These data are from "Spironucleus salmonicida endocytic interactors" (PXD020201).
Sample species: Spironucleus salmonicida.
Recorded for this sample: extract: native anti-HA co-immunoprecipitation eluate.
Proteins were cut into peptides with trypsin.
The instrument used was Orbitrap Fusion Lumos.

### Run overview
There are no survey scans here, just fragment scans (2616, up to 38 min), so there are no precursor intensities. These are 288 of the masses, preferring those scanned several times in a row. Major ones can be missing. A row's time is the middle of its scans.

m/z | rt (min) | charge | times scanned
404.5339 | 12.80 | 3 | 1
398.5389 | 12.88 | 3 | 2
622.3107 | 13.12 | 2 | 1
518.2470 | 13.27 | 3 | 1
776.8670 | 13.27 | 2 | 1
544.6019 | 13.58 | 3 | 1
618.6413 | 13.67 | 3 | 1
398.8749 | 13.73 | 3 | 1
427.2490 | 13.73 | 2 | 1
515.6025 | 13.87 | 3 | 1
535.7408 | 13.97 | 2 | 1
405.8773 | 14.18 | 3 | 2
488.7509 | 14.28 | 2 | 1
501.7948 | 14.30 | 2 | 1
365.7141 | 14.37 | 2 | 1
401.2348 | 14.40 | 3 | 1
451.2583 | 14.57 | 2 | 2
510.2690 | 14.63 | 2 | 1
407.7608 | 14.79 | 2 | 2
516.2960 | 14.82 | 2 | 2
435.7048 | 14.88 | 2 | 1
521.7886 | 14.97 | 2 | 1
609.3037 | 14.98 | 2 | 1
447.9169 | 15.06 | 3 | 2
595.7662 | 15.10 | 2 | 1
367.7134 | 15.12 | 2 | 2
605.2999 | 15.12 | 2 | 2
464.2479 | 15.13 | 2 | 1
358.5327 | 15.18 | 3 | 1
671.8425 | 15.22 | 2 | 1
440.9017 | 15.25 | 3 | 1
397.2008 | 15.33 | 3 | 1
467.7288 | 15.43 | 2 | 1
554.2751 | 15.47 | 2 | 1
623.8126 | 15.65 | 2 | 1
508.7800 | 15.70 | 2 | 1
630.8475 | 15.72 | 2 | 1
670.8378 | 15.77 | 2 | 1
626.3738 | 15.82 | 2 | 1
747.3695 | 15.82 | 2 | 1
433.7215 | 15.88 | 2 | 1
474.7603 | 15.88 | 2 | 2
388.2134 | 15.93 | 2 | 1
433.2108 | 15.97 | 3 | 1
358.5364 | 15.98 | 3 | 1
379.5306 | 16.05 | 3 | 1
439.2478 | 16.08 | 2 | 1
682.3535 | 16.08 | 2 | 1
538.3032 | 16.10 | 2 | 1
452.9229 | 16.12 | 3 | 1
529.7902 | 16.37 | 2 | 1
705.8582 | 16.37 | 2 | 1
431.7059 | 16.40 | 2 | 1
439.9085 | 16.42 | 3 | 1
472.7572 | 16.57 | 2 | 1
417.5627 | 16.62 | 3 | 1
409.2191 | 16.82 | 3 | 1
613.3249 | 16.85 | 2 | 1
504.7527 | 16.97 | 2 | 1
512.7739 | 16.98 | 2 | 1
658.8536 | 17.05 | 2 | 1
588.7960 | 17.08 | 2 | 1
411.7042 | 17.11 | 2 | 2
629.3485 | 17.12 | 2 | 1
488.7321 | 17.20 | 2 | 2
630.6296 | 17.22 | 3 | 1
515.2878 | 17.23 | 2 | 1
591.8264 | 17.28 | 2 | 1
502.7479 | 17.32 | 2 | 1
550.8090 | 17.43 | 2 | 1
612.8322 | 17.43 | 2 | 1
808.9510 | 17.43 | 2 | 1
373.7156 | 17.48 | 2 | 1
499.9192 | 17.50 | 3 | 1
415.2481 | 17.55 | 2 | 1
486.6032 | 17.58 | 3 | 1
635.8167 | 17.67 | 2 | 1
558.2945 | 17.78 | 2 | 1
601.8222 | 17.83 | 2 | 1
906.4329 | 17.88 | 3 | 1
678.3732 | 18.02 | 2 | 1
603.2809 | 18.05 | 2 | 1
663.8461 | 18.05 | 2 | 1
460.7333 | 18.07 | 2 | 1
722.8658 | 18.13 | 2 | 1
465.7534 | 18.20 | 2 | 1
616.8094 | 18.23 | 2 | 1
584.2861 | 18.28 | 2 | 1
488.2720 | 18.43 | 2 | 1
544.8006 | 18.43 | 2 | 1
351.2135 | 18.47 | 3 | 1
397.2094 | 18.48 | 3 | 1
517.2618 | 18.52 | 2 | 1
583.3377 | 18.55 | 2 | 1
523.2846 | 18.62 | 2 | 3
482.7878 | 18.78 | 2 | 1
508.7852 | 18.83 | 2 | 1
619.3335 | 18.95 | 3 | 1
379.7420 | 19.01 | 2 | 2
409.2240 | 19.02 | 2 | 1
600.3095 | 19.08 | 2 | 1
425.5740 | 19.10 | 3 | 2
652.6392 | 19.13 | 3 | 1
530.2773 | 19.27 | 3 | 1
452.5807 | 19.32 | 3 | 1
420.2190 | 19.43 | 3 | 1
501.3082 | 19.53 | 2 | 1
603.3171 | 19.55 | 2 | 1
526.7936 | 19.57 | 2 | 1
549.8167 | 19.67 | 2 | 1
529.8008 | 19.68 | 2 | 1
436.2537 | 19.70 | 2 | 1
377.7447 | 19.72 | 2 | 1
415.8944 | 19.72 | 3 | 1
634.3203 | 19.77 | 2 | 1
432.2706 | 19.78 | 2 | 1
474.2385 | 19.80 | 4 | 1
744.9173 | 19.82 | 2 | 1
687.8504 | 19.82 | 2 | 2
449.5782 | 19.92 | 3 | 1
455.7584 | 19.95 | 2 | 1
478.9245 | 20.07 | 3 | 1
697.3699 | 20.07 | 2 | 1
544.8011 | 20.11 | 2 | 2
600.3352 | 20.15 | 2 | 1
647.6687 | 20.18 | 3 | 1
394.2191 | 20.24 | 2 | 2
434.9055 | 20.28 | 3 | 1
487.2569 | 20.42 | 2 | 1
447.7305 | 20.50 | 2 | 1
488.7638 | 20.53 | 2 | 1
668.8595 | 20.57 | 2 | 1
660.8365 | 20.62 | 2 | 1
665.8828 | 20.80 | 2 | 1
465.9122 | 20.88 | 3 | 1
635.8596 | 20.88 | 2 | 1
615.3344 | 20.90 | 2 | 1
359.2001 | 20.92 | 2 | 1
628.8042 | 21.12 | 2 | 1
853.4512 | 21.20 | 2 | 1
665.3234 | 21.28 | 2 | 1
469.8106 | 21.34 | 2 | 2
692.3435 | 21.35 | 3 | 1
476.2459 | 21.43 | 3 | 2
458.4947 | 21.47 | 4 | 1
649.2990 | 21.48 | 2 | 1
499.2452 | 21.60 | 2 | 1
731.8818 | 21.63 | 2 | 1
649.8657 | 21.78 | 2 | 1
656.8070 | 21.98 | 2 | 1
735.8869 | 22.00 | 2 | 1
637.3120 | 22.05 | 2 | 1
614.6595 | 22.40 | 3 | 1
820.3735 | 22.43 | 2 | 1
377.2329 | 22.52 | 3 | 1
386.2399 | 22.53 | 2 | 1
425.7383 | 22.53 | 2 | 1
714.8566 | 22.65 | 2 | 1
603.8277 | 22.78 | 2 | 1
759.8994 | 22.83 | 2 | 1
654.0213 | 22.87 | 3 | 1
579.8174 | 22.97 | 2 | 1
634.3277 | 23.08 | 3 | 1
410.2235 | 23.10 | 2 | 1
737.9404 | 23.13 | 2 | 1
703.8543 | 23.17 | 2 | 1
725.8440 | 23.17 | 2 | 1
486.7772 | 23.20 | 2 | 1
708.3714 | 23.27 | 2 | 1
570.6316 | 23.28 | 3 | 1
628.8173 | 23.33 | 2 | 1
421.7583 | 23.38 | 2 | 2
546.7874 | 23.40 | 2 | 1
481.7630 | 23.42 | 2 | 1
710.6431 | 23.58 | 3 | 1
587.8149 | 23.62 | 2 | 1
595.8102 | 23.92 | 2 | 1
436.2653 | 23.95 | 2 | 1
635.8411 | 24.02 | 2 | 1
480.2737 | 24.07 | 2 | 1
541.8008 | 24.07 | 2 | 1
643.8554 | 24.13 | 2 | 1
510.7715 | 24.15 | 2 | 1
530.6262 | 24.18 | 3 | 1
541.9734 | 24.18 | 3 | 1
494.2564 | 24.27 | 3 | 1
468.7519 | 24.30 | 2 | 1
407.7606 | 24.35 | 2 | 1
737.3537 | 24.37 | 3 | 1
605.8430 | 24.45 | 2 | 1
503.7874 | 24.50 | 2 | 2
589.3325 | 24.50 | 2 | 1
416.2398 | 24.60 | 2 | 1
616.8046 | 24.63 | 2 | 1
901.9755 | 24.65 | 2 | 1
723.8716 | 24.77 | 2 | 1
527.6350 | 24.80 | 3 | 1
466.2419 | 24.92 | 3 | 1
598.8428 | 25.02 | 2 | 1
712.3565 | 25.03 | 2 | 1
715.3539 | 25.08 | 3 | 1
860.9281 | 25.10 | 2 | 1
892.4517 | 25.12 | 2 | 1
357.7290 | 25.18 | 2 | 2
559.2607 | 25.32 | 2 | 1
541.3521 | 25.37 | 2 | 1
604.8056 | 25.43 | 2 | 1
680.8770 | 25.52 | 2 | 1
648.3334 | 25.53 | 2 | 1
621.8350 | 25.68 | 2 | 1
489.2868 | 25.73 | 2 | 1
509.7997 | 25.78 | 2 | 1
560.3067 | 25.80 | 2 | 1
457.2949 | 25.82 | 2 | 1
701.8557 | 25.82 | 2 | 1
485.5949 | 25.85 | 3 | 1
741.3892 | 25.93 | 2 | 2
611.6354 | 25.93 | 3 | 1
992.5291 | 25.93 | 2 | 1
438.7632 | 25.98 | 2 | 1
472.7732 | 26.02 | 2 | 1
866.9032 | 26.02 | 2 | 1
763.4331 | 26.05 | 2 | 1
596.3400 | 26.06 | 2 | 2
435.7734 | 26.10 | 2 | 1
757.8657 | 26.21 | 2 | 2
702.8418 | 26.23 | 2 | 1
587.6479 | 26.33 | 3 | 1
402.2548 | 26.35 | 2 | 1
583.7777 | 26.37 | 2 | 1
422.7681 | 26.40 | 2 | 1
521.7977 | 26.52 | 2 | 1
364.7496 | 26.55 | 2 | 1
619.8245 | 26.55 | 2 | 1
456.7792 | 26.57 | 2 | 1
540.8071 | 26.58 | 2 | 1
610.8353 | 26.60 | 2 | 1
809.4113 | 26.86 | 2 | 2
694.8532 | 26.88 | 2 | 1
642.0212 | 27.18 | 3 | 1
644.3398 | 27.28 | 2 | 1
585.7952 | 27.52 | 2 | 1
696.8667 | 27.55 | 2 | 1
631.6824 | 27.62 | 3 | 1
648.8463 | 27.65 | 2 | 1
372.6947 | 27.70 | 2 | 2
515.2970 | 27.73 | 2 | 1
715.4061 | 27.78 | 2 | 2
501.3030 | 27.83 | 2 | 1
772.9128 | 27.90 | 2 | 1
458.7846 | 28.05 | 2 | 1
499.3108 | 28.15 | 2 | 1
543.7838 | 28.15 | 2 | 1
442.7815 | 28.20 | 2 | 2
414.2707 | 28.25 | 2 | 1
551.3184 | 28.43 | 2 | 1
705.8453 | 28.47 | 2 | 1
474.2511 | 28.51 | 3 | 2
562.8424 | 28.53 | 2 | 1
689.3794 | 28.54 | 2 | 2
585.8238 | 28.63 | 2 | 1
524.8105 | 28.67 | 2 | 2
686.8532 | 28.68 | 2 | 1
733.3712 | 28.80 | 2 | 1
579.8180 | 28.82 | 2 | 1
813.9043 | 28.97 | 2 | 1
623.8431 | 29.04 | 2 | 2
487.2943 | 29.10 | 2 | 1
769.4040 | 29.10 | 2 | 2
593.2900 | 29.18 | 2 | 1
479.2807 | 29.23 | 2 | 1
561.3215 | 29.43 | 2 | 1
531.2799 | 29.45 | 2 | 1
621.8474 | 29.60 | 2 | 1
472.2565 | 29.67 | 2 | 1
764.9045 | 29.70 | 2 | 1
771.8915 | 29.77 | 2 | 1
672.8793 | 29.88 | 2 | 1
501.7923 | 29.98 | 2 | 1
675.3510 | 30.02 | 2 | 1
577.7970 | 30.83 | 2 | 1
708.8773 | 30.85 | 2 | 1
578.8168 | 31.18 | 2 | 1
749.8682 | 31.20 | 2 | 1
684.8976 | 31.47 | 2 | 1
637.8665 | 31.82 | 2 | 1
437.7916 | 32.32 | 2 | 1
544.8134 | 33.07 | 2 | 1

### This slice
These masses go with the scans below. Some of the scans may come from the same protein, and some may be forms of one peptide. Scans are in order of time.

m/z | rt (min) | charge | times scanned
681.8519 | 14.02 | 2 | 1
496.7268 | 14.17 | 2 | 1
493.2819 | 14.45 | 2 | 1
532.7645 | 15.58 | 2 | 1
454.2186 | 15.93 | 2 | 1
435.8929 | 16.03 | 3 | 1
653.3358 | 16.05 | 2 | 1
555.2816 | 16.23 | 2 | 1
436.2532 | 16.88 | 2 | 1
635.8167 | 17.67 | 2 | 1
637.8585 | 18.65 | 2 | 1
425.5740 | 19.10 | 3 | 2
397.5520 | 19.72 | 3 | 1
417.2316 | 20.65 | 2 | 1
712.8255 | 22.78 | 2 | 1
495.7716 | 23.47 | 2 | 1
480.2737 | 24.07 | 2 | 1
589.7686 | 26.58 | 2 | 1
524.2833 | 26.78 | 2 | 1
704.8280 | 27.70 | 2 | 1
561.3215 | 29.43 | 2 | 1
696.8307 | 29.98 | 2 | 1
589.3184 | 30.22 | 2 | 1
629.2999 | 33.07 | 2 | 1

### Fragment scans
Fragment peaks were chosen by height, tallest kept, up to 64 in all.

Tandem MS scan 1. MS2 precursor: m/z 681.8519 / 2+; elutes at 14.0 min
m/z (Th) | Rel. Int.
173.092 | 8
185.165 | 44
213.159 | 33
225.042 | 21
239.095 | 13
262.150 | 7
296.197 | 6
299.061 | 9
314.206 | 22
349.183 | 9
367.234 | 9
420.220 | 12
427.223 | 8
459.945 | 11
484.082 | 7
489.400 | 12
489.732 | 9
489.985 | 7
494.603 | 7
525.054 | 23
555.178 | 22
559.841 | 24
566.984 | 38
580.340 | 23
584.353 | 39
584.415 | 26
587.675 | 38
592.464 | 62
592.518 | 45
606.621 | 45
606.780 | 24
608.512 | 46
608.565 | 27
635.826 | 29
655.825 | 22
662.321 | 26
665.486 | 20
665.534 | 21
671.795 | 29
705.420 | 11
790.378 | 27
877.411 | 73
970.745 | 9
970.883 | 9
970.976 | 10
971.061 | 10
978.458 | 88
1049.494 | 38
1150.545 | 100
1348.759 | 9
Annotation: 185.165 a2, 213.159 b2, 262.150 y2, 296.197 b3-H2O, 314.206 b3, 349.183 y3, 367.234 b4-H2O, 420.220 y4, 489.732 y9²⁺, 662.321 y6, 790.378 y7, 877.411 y8, 978.458 y9, 1049.494 y10, 1150.545 y11
Peptide call: IVTATSQNQASSR
Conf.: 99%
Lower-ranked matches: -

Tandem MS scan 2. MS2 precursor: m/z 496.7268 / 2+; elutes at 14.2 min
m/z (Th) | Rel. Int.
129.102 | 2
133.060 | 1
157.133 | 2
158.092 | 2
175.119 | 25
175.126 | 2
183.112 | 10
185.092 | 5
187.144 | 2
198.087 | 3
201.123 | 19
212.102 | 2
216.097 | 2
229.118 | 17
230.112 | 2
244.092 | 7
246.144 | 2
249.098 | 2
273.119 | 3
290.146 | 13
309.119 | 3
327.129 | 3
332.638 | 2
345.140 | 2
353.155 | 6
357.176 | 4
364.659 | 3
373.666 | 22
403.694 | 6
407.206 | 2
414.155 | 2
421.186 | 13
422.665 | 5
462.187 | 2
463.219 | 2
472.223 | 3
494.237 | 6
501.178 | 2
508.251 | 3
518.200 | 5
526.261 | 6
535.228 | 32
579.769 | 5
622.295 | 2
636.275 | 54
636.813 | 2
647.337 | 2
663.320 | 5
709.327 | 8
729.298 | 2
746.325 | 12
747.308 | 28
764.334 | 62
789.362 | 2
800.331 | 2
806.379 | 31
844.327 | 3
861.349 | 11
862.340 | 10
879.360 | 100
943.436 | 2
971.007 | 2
Annotation: 158.092 y1-NH3, 175.119 y1, 198.087 internal TN-H2O, 201.123 a2, 212.102 internal QT-H2O, 216.097 internal TN, 229.118 b2, 230.112 internal QT, 244.092 internal DQ, 273.119 y2-NH3, 290.146 y2, 327.129 internal DQT-H2O, 345.140 internal DQT, 357.176 b3, 373.666 y6-H2O²⁺, 421.186 y3, 518.200 y4-NH3, 535.228 y4, 636.275 y5, 746.325 y6-H2O, 747.308 y6-NH3, 764.334 y6, 861.349 y7-H2O, 862.340 y7-NH3, 879.360 y7
Peptide call: IDQTNMDR
Conf.: 99%
Lower-ranked matches: -

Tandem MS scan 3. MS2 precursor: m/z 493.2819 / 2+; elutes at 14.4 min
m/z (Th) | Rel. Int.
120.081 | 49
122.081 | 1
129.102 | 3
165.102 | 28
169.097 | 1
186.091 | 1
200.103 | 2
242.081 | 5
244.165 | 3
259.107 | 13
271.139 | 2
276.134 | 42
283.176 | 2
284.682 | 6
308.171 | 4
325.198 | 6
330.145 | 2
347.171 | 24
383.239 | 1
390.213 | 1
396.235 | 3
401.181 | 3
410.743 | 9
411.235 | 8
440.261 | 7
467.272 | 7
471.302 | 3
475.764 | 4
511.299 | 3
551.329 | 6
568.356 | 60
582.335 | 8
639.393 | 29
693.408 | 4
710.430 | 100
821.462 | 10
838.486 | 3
Annotation: 120.081 immonium F, 129.102 y1-H2O, 169.097 internal AP, 200.103 internal QA, 244.165 y2, 259.107 b2-NH3, 271.139 internal QAA, 276.134 b2, 284.682 y5²⁺, 325.198 internal PAR, 330.145 b3-NH3, 347.171 b3, 383.239 y3-NH3, 396.235 internal APAR, 401.181 b4-NH3, 411.235 y8-NH3²⁺, 471.302 y4, 551.329 y5-NH3, 568.356 y5, 639.393 y6, 693.408 y7-NH3, 710.430 y7, 821.462 y8-NH3, 838.486 y8
Peptide call: FQAAPARPK
Conf.: 99%
Lower-ranked matches: -

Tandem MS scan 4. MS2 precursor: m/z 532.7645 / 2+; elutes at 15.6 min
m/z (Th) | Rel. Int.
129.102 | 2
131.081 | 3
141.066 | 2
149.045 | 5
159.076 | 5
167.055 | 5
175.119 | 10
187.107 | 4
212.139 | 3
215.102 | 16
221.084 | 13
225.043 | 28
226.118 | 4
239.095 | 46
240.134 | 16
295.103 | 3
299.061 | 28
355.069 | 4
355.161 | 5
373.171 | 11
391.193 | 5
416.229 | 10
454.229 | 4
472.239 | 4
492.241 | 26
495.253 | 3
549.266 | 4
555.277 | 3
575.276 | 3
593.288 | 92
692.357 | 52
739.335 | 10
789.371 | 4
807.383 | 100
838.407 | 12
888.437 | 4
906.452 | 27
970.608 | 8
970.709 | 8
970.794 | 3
Annotation: 131.081 a2, 141.066 b2-H2O, 159.076 b2, 175.119 y1, 187.107 internal VD-CO, 215.102 internal VD, 240.134 b3-H2O, 355.161 b4-H2O, 373.171 b4, 391.193 y3, 454.229 b5-H2O, 472.239 b5, 492.241 y4, 495.253 y9-H2O²⁺, 555.277 b6-H2O, 575.276 y5-H2O, 593.288 y5, 692.357 y6, 789.371 y7-H2O, 807.383 y7, 888.437 y8-H2O, 906.452 y8
Peptide call: GTVDVTTSER
Conf.: 99%
Lower-ranked matches: -

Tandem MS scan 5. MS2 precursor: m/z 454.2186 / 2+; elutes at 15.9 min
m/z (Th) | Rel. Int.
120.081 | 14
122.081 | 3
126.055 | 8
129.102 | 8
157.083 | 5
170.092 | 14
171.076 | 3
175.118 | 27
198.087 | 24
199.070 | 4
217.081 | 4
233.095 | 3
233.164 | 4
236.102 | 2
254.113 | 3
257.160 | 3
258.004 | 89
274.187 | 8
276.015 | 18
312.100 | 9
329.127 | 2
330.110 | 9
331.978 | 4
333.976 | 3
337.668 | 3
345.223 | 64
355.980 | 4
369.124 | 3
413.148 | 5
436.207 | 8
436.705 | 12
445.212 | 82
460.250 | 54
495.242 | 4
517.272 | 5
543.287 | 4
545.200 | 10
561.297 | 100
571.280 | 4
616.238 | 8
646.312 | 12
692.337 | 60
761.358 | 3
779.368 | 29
Annotation: 175.118 y1, 198.087 b2-H2O, 199.070 b2-NH3, 217.081 internal TD, 233.095 internal MT, 257.160 y2-NH3, 274.187 y2, 329.127 b3-H2O, 330.110 b3-NH3, 337.668 y6-H2O²⁺, 345.223 y3, 445.212 precursor-H2O²⁺, 460.250 y4, 543.287 y5-H2O, 545.200 b5-H2O, 561.297 y5, 616.238 b6-H2O, 692.337 y6, 761.358 y7-H2O, 779.368 y7
Peptide call: QSMTDAVR
Conf.: 99%
Lower-ranked matches: -

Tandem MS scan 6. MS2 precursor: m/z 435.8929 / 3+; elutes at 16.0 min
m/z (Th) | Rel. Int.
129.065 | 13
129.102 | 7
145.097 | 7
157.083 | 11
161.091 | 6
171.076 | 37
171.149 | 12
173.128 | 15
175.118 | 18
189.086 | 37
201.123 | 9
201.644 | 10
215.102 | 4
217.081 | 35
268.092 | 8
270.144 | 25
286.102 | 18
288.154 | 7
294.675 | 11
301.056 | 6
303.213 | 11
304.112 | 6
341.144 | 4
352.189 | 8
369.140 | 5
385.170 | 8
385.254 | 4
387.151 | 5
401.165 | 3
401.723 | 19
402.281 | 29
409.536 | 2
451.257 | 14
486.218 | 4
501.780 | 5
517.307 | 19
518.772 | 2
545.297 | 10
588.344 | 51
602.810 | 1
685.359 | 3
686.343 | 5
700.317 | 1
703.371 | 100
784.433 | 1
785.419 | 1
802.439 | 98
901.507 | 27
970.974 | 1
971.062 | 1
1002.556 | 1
Annotation: 173.128 internal TV-CO, 175.118 y1, 189.086 a2, 201.123 internal TV, 201.644 y3²⁺, 215.102 internal VD, 217.081 b2, 270.144 internal STV-H2O, 286.102 b3-H2O, 288.154 internal STV, 294.675 y5²⁺, 303.213 y2, 304.112 b3, 352.189 y6²⁺, 385.254 y3-NH3, 387.151 b4-H2O, 401.165 internal VDAD, 401.723 y7²⁺, 402.281 y3, 451.257 y8²⁺, 486.218 b5-H2O, 501.780 y9²⁺, 517.307 y4, 545.297 y10²⁺, 588.344 y5, 602.810 y11²⁺, 685.359 y6-H2O, 686.343 y6-NH3, 700.317 b7-H2O, 703.371 y6, 784.433 y7-H2O, 785.419 y7-NH3, 802.439 y7, 901.507 y8, 1002.556 y9
Peptide call: TDSTVVDADVKR
Conf.: 99%
Lower-ranked matches: -

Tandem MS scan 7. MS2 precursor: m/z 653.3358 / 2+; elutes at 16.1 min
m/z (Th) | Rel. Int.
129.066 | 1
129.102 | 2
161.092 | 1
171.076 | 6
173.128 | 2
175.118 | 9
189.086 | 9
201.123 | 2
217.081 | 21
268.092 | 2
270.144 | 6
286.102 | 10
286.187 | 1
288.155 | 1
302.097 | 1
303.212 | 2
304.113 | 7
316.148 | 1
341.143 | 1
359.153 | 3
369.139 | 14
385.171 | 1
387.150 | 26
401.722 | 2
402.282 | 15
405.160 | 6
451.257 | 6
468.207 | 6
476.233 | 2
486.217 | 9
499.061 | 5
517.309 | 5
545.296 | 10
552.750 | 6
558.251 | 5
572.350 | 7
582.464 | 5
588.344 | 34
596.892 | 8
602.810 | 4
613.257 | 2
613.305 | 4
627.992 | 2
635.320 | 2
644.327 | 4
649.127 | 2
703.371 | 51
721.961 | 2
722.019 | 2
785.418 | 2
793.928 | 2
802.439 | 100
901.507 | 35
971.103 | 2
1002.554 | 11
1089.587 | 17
Same neutral mass as scan 6, at another charge and at about the same time. The peaks in common include scan 6's y6, y7, y7²⁺, y8, y8²⁺, y9, y10²⁺ and y11²⁺.
Annotation: 173.128 internal TV-CO, 175.118 y1, 189.086 a2, 201.123 internal TV, 217.081 b2, 270.144 internal STV-H2O, 286.102 b3-H2O, 286.187 y2-NH3, 288.155 internal STV, 302.097 internal DAD, 303.212 y2, 304.113 b3, 387.150 b4-H2O, 401.722 y7²⁺, 402.282 y3, 405.160 b4, 451.257 y8²⁺, 486.217 b5-H2O, 517.309 y4, 545.296 y10²⁺, 588.344 y5, 602.810 y11²⁺, 644.327 precursor-H2O²⁺, 703.371 y6, 785.418 y7-NH3, 802.439 y7, 901.507 y8, 1002.554 y9, 1089.587 y10
Peptide call: TDSTVVDADVKR
Conf.: 99%
Lower-ranked matches: -

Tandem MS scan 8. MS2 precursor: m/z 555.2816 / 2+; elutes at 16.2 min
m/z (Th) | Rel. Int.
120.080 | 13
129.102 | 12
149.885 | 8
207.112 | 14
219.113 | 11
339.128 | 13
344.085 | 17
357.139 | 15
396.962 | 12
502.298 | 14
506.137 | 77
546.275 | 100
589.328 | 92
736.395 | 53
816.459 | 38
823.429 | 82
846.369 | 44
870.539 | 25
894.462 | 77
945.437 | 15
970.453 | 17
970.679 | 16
Annotation: 120.080 immonium F, 129.102 y1-H2O, 357.139 b4-NH3, 502.298 y4, 546.275 precursor-H2O²⁺, 589.328 y5, 736.395 y6, 823.429 y7, 846.369 b8-H2O, 894.462 y8, 945.437 b9-H2O
Peptide call: QSASFSQQVK
Conf.: 99%
Lower-ranked matches: -

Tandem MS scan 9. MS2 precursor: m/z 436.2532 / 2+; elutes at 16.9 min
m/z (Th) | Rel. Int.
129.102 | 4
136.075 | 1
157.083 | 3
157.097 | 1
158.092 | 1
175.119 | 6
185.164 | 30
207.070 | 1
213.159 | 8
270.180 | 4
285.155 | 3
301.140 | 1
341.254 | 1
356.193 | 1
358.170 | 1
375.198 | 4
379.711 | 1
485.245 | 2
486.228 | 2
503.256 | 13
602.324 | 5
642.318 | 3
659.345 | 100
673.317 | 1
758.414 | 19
Annotation: 129.102 internal VG-CO, 157.097 internal VG, 158.092 y1-NH3, 175.119 y1, 185.164 a2, 213.159 b2, 270.180 b3, 285.155 internal GVQ, 356.193 internal GVQA, 358.170 y3-NH3, 375.198 y3, 379.711 y7²⁺, 485.245 y4-H2O, 486.228 y4-NH3, 503.256 y4, 602.324 y5, 642.318 y6-NH3, 659.345 y6, 758.414 y7
Peptide call: IVGVQAER
Conf.: 99%
Lower-ranked matches: -

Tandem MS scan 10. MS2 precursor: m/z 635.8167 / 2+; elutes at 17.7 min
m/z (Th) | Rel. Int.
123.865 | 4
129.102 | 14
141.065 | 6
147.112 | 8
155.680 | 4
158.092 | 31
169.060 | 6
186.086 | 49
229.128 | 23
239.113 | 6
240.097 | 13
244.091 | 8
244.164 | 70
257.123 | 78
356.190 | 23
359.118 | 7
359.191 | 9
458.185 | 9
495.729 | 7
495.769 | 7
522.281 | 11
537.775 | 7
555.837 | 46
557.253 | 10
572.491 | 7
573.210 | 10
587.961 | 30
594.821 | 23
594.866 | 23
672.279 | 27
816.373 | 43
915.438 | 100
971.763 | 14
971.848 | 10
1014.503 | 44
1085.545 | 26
Annotation: 129.102 y1-H2O, 147.112 y1, 158.092 a2, 169.060 b2-NH3, 186.086 b2, 229.128 a3, 239.113 b3-H2O, 240.097 b3-NH3, 244.091 internal NE, 244.164 y2, 257.123 b3, 356.190 b4, 359.118 internal NED, 359.191 y3, 458.185 internal VNED, 816.373 y7, 915.438 y8, 1014.503 y9, 1085.545 y10
Peptide call: NAAVVNEDVDPK
Conf.: 99%
Lower-ranked matches: -

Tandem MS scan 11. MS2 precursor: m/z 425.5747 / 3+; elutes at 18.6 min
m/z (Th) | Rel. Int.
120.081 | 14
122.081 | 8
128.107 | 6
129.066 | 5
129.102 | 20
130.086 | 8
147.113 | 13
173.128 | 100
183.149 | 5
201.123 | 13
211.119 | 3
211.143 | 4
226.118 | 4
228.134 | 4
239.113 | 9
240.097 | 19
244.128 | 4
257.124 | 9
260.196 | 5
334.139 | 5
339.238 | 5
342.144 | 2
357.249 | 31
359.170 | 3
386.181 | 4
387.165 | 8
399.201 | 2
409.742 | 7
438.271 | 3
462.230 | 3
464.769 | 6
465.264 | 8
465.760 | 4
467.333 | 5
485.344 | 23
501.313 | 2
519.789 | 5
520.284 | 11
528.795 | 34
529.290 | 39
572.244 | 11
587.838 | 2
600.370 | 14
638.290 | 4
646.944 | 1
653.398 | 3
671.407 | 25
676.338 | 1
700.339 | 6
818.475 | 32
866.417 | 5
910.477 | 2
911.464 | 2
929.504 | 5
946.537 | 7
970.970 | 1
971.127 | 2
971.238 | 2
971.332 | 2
Annotation: 120.081 immonium F, 129.102 y1-H2O, 130.086 y1-NH3, 147.113 y1, 173.128 a2, 183.149 internal PL-CO, 201.123 b2, 211.143 internal PL, 228.134 internal VQ, 244.128 internal DK, 257.124 internal QQ, 260.196 y2, 334.139 internal FAD, 339.238 y3-H2O, 357.249 y3, 409.742 y7²⁺, 462.230 internal FADK, 464.769 y8-H2O²⁺, 467.333 y4-H2O, 485.344 y4, 528.795 y9-H2O²⁺, 529.290 y9-NH3²⁺, 600.370 y5, 653.398 y6-H2O, 671.407 y6, 818.475 y7, 929.504 y8-NH3, 946.537 y8
Peptide call: TVQQFADKPLK
Conf.: 99%
Lower-ranked matches: -

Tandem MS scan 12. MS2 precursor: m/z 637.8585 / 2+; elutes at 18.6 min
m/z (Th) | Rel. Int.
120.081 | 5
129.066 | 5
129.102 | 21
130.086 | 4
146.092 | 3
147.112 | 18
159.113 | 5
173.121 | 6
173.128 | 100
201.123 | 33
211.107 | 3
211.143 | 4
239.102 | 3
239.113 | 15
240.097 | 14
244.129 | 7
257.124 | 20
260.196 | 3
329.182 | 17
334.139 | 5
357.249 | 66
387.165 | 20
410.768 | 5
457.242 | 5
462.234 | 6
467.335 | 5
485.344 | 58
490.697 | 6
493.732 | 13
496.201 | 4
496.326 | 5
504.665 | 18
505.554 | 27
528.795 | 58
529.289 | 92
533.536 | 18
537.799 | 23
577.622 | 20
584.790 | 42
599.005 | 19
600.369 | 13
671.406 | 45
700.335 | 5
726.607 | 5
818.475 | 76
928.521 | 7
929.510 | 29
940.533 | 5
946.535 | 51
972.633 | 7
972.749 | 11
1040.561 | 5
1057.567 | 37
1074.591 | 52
Same neutral mass as scan 11, in a different charge state and at about the same time. Recurring here: scan 11's y1, y2, y3, y4, y5, y6, y7 and y8.
Annotation: 120.081 immonium F, 129.102 y1-H2O, 130.086 y1-NH3, 147.112 y1, 173.128 a2, 201.123 b2, 211.143 internal PL, 244.129 internal DK, 257.124 internal QQ, 260.196 y2, 329.182 b3, 334.139 internal FAD, 357.249 y3, 457.242 b4, 462.234 internal FADK, 467.335 y4-H2O, 485.344 y4, 528.795 y9-H2O²⁺, 529.289 y9-NH3²⁺, 537.799 y9²⁺, 600.369 y5, 671.406 y6, 818.475 y7, 928.521 y8-H2O, 929.510 y8-NH3, 946.535 y8, 1057.567 y9-NH3, 1074.591 y9
Peptide call: TVQQFADKPLK
Conf.: 99%
Lower-ranked matches: -

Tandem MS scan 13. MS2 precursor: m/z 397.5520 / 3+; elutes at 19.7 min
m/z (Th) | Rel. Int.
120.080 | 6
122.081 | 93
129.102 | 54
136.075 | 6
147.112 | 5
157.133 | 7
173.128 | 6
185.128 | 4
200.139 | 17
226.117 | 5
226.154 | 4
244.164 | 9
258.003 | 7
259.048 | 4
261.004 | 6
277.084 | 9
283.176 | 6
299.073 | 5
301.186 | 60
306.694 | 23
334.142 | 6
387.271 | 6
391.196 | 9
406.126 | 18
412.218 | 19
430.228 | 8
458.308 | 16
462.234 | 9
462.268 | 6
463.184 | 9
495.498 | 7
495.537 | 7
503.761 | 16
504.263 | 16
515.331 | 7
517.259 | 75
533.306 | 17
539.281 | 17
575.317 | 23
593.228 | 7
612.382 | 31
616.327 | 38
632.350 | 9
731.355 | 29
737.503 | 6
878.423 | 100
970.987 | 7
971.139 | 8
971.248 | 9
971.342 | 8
Annotation: 120.080 immonium F, 129.102 y1-H2O, 147.112 y1, 157.133 a2, 185.128 b2, 200.139 internal AK, 226.154 y2-H2O, 244.164 y2, 283.176 y3-H2O, 301.186 y3, 391.196 internal KFD, 412.218 y4-H2O, 430.228 y4, 462.234 internal AKFD, 503.761 y9²⁺, 504.263 y9²⁺ iso1, 517.259 y5, 539.281 y10²⁺, 575.317 b5, 616.327 y6, 731.355 y7, 878.423 y8
Peptide call: LAKFDVSEGPK
Conf.: 99%
Lower-ranked matches: -

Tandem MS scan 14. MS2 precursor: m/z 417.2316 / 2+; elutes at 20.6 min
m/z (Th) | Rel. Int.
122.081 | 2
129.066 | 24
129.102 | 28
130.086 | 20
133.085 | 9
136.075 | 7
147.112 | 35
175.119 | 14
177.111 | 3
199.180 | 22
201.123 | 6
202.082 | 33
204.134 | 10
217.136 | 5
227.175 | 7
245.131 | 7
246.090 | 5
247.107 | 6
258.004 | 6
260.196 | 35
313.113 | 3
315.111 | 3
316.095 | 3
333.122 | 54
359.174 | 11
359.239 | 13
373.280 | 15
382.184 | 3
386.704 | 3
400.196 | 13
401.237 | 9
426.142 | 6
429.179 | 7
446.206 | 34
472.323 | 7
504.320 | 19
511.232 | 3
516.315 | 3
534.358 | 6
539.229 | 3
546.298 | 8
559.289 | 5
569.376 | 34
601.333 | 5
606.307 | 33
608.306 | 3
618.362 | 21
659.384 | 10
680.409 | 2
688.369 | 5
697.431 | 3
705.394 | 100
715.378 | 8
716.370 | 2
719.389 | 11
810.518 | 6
Annotation: 129.066 b2, 129.102 y1-H2O, 130.086 y1-NH3, 147.112 y1, 260.196 y2, 313.113 b4-NH3, 315.111 internal SNM-H2O, 333.122 internal SNM, 359.174 internal NML, 373.280 y3, 446.206 internal SNML, 504.320 y4, 601.333 y5-NH3, 618.362 y5, 688.369 y6-NH3, 705.394 y6
Peptide call: GASNMLIK
Conf.: 98%
Lower-ranked matches: -

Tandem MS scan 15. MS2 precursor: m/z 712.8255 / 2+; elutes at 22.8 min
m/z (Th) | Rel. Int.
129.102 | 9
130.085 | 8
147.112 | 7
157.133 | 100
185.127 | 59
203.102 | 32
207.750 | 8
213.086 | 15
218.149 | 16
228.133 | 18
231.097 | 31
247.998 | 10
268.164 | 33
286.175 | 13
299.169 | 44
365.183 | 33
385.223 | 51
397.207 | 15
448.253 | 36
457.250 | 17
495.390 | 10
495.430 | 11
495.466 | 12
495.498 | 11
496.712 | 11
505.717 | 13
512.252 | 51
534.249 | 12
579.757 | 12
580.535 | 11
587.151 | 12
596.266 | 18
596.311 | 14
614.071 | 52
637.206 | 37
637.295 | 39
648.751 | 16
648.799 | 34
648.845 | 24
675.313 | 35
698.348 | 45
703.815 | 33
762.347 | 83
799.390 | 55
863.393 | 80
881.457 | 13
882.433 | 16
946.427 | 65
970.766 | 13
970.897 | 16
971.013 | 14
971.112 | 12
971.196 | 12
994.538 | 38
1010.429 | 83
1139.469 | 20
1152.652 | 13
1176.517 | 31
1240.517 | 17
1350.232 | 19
Annotation: 129.102 y1-H2O, 130.085 y1-NH3, 147.112 y1, 157.133 a2, 185.127 b2, 203.102 internal TE-CO, 213.086 internal TE-H2O, 218.149 y2, 231.097 internal TE, 268.164 b3-H2O, 286.175 b3, 365.183 y3, 397.207 b4-H2O, 448.253 y4-CH4SO, 496.712 y8-H2O²⁺, 505.717 y8²⁺, 512.252 y4, 675.313 y5, 698.348 y6-CH4SO, 703.815 precursor-H2O²⁺, 762.347 y6, 799.390 y7-CH4SO, 863.393 y7, 946.427 y8-CH4SO, 1010.429 y8, 1139.469 y9, 1176.517 y10-CH4SO, 1240.517 y10
Peptide call: ALTEM[+15.9949]TSYFM[+15.9949]AK
Conf.: 99%
Lower-ranked matches: -

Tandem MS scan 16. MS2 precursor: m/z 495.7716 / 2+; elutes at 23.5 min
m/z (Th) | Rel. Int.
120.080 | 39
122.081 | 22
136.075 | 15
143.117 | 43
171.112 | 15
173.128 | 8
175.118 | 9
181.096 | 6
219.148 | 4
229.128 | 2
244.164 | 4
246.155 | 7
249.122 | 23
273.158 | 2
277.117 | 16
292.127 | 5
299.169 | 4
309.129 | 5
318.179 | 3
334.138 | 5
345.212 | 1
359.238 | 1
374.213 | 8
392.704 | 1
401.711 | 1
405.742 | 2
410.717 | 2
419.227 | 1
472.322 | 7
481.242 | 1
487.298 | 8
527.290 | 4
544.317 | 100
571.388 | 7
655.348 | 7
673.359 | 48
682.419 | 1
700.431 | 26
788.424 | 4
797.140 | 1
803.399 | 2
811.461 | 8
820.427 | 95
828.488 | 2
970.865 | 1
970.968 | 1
Annotation: 120.080 immonium F, 143.117 a2, 171.112 b2, 175.118 y1, 229.128 y2-NH3, 246.155 y2, 249.122 internal FE-CO, 277.117 internal FE, 299.169 internal GLQ, 318.179 b3, 334.138 internal FEG, 374.213 y3, 401.711 y7-H2O²⁺, 410.717 y7²⁺, 487.298 y4, 527.290 y5-NH3, 544.317 y5, 655.348 y6-H2O, 673.359 y6, 803.399 y7-NH3, 820.427 y7
Peptide call: AVFEGLQAR
Conf.: 99%
Lower-ranked matches: -

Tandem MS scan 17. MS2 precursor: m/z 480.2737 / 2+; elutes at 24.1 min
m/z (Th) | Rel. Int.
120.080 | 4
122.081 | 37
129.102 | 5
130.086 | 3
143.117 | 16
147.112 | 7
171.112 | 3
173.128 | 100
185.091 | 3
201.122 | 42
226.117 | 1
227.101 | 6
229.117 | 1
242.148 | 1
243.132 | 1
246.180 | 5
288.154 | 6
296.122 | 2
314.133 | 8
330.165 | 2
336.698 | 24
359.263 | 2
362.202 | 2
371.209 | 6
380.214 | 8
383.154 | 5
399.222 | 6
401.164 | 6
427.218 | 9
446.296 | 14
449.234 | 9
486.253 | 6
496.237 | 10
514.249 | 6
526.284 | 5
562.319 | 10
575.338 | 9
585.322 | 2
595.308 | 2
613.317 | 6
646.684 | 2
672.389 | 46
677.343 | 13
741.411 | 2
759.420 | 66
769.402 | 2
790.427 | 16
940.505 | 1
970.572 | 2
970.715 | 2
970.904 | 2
Annotation: 129.102 y1-H2O, 130.086 y1-NH3, 147.112 y1, 173.128 a2, 185.091 internal SP, 201.122 b2, 227.101 internal PE, 246.180 y2, 288.154 b3, 296.122 internal SPE-H2O, 314.133 internal SPE, 330.165 internal ESL, 336.698 y6²⁺, 359.263 y3, 371.209 y7-H2O²⁺, 380.214 y7²⁺, 401.164 internal SPES, 427.218 internal LSPE, 446.296 y4, 486.253 a5, 496.237 b5-H2O, 514.249 b5, 526.284 internal PESLV, 575.338 y5, 672.389 y6, 741.411 y7-H2O, 759.420 y7
Peptide call: SLSPESLVK
Conf.: 99%
Lower-ranked matches: -

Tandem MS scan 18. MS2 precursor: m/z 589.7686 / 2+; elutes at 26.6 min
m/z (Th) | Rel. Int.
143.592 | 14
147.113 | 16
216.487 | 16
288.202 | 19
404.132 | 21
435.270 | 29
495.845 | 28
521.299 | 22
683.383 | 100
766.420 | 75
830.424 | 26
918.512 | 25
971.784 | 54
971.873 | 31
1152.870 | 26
Annotation: 288.202 y2, 435.270 y3, 683.383 y5, 766.420 y6-CH4SO, 830.424 y6
Peptide call: NSM[+15.9949]M[+15.9949]TFFLR
Conf.: 99%
Lower-ranked matches: -

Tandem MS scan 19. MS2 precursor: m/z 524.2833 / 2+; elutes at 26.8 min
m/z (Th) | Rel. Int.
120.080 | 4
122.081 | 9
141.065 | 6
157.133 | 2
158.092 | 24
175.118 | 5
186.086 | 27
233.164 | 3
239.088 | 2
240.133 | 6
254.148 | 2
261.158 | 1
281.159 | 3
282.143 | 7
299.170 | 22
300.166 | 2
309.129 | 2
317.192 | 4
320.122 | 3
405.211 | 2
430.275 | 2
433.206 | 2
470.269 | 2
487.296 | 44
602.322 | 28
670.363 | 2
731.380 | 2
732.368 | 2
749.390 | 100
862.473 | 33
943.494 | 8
Annotation: 120.080 immonium F, 158.092 a2, 175.118 y1, 186.086 b2, 233.164 internal IF-CO, 261.158 internal IF, 281.159 b3-H2O, 282.143 b3-NH3, 299.170 b3, 300.166 y3-NH3, 317.192 y3, 320.122 internal FDG, 430.275 y4, 433.206 internal IFDG, 470.269 y5-NH3, 487.296 y5, 602.322 y6, 732.368 y7-NH3, 749.390 y7, 862.473 y8
Peptide call: NAIFDGLAAR
Conf.: 99%
Lower-ranked matches: -

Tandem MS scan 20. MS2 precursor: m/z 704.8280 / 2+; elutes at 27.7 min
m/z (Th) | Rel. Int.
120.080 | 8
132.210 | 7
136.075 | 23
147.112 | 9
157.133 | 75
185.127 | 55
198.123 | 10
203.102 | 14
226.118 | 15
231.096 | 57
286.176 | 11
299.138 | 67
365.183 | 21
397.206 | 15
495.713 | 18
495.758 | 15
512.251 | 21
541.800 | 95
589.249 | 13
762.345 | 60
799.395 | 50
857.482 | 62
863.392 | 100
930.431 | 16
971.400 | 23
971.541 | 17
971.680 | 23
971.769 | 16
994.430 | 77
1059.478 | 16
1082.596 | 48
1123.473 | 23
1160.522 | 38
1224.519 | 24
Compared with scan 15, the neutral mass is about 16.00 Da lighter. Shared peaks include that scan's b2, b3, y1, y3, y4, y6 and y7. Moved by the same mass: that scan's y8 to 994.430, y9 to 1123.473, y10 to 1224.519.
Annotation: 120.080 immonium F, 136.075 immonium Y, 147.112 y1, 157.133 a2, 185.127 b2, 203.102 internal TE-CO, 231.096 internal TE, 286.176 b3, 365.183 y3, 397.206 b4-H2O, 512.251 y4, 762.345 y6, 799.395 y7-CH4SO, 863.392 y7, 930.431 y8-CH4SO, 994.430 y8, 1059.478 y9-CH4SO, 1123.473 y9, 1160.522 y10-CH4SO, 1224.519 y10
Peptide call: ALTEMTSYFM[+15.9949]AK
Conf.: 99%
Lower-ranked matches: -

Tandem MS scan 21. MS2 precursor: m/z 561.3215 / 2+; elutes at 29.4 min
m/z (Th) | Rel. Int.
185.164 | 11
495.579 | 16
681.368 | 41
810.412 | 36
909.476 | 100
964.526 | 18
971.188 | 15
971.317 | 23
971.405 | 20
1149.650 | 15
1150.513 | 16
Annotation: 185.164 a2, 681.368 y5, 810.412 y6, 909.476 y7
Peptide call: IVVEYVPFR
Conf.: 90%
Lower-ranked matches: -

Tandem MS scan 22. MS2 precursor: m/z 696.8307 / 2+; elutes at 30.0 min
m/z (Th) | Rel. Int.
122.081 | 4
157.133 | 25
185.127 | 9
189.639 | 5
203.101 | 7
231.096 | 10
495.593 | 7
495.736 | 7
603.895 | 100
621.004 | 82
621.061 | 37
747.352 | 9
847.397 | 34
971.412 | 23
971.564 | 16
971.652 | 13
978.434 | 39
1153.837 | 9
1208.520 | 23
Relative to scan 20, this peptide measures about 15.99 Da lighter. Shared peaks include that scan's b2. Moved by the same mass: scan 20's y7 to 847.397, y8 to 978.434, y10 to 1208.520.
Annotation: 157.133 a2, 185.127 b2, 847.397 y7, 978.434 y8, 1208.520 y10
Peptide call: ALTEMTSYFMAK
Conf.: 90%
Lower-ranked matches: -

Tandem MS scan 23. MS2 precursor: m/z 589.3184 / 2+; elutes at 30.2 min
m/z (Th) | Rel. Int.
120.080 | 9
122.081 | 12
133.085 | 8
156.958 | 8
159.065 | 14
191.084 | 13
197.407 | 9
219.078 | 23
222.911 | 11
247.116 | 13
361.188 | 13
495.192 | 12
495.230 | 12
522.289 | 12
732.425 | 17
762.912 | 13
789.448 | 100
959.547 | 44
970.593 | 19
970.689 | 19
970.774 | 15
Annotation: 120.080 immonium F, 191.084 a2, 219.078 b2, 522.289 y4, 732.425 y6, 789.448 y7, 959.547 y9
Peptide call: M[+15.9949]AGIGPLEFVK
Conf.: 90%
Lower-ranked matches: -

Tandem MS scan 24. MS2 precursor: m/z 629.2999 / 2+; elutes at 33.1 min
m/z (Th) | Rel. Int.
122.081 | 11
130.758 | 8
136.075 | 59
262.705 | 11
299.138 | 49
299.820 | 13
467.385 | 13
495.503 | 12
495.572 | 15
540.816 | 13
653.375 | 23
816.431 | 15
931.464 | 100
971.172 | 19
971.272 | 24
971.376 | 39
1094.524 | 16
Annotation: 136.075 immonium Y, 299.138 a2, 653.375 y5, 816.431 y6, 931.464 y7, 1094.524 y8
Peptide call: YYDYFLFAR
Conf.: 95%
Lower-ranked matches: -

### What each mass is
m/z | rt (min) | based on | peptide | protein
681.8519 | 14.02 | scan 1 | IVTATSQNQASSR | Kinesin-like protein (V6LZE4)
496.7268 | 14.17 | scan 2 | IDQTNMDR | Threonine dehydratase (A0A9P8LW34)
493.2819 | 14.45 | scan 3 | FQAAPARPK | Threonine dehydratase (A0A9P8LW34)
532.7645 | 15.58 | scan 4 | GTVDVTTSER | Threonine dehydratase (A0A9P8LW34)
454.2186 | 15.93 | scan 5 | QSMTDAVR | Threonine dehydratase (A0A9P8LW34)
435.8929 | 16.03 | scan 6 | TDSTVVDADVKR | Threonine dehydratase (A0A9P8LW34)
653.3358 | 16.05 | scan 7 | TDSTVVDADVKR | Threonine dehydratase (A0A9P8LW34)
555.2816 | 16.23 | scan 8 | QSASFSQQVK | Uncharacterized protein (V6LFI3)
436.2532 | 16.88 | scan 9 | IVGVQAER | Threonine dehydratase (A0A9P8LW34)
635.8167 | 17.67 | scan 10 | NAAVVNEDVDPK | Kinesin-like protein (V6LZE4)
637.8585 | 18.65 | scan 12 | TVQQFADKPLK | Threonine dehydratase (A0A9P8LW34)
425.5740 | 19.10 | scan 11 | TVQQFADKPLK | Threonine dehydratase (A0A9P8LW34)
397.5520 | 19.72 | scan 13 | LAKFDVSEGPK | Uncharacterized protein (V6LFI3)
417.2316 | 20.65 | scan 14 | GASNMLIK | Threonine dehydratase (A0A9P8LW34)
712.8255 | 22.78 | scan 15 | ALTEM[+15.9949]TSYFM[+15.9949]AK | Threonine dehydratase (A0A9P8LW34)
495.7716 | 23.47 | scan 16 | AVFEGLQAR | Uncharacterized protein (V6LFI3)
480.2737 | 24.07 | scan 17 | SLSPESLVK | Arginine deiminase (V6LYQ5)
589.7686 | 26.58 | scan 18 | NSM[+15.9949]M[+15.9949]TFFLR | Kinesin-like protein (V6LZE4)
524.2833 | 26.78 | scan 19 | NAIFDGLAAR | Threonine dehydratase (A0A9P8LW34)
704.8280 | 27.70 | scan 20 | ALTEMTSYFM[+15.9949]AK | Threonine dehydratase (A0A9P8LW34)
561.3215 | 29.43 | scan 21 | IVVEYVPFR | Arginine deiminase (V6LYQ5)
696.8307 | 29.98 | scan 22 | ALTEMTSYFMAK | Threonine dehydratase (A0A9P8LW34)
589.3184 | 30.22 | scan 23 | M[+15.9949]AGIGPLEFVK | Uncharacterized protein (V6LFI3)
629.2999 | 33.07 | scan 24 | YYDYFLFAR | Threonine dehydratase (A0A9P8LW34)

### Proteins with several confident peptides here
- Scans 1, 10 and 18: 3 peptides of Kinesin-like protein (SS50377_10607, V6LZE4). These scans cover residues 212-224, 300-308 and 348-359 of its 747 residues.
- Scans 2, 3, 4, 5, 6, 7, 9, 11, 12, 14, 15, 19, 20, 22 and 24: 11 peptides of Threonine dehydratase (SS50377_22955, A0A9P8LW34). These scans cover residues 71-79, 106-144, 211-222, 245-273, 510-517 and 663-670 of its 880 residues.
- Scans 8, 13, 16 and 23: 4 peptides of Uncharacterized protein (SS50377_17356, V6LFI3). These scans cover residues 41-50, 355-365, 479-489 and 673-681 of its 763 residues.
- Scans 17 and 21: 2 peptides of Arginine deiminase (SS50377_10960, V6LYQ5). These scans cover residues 113-121 and 401-409 of its 546 residues.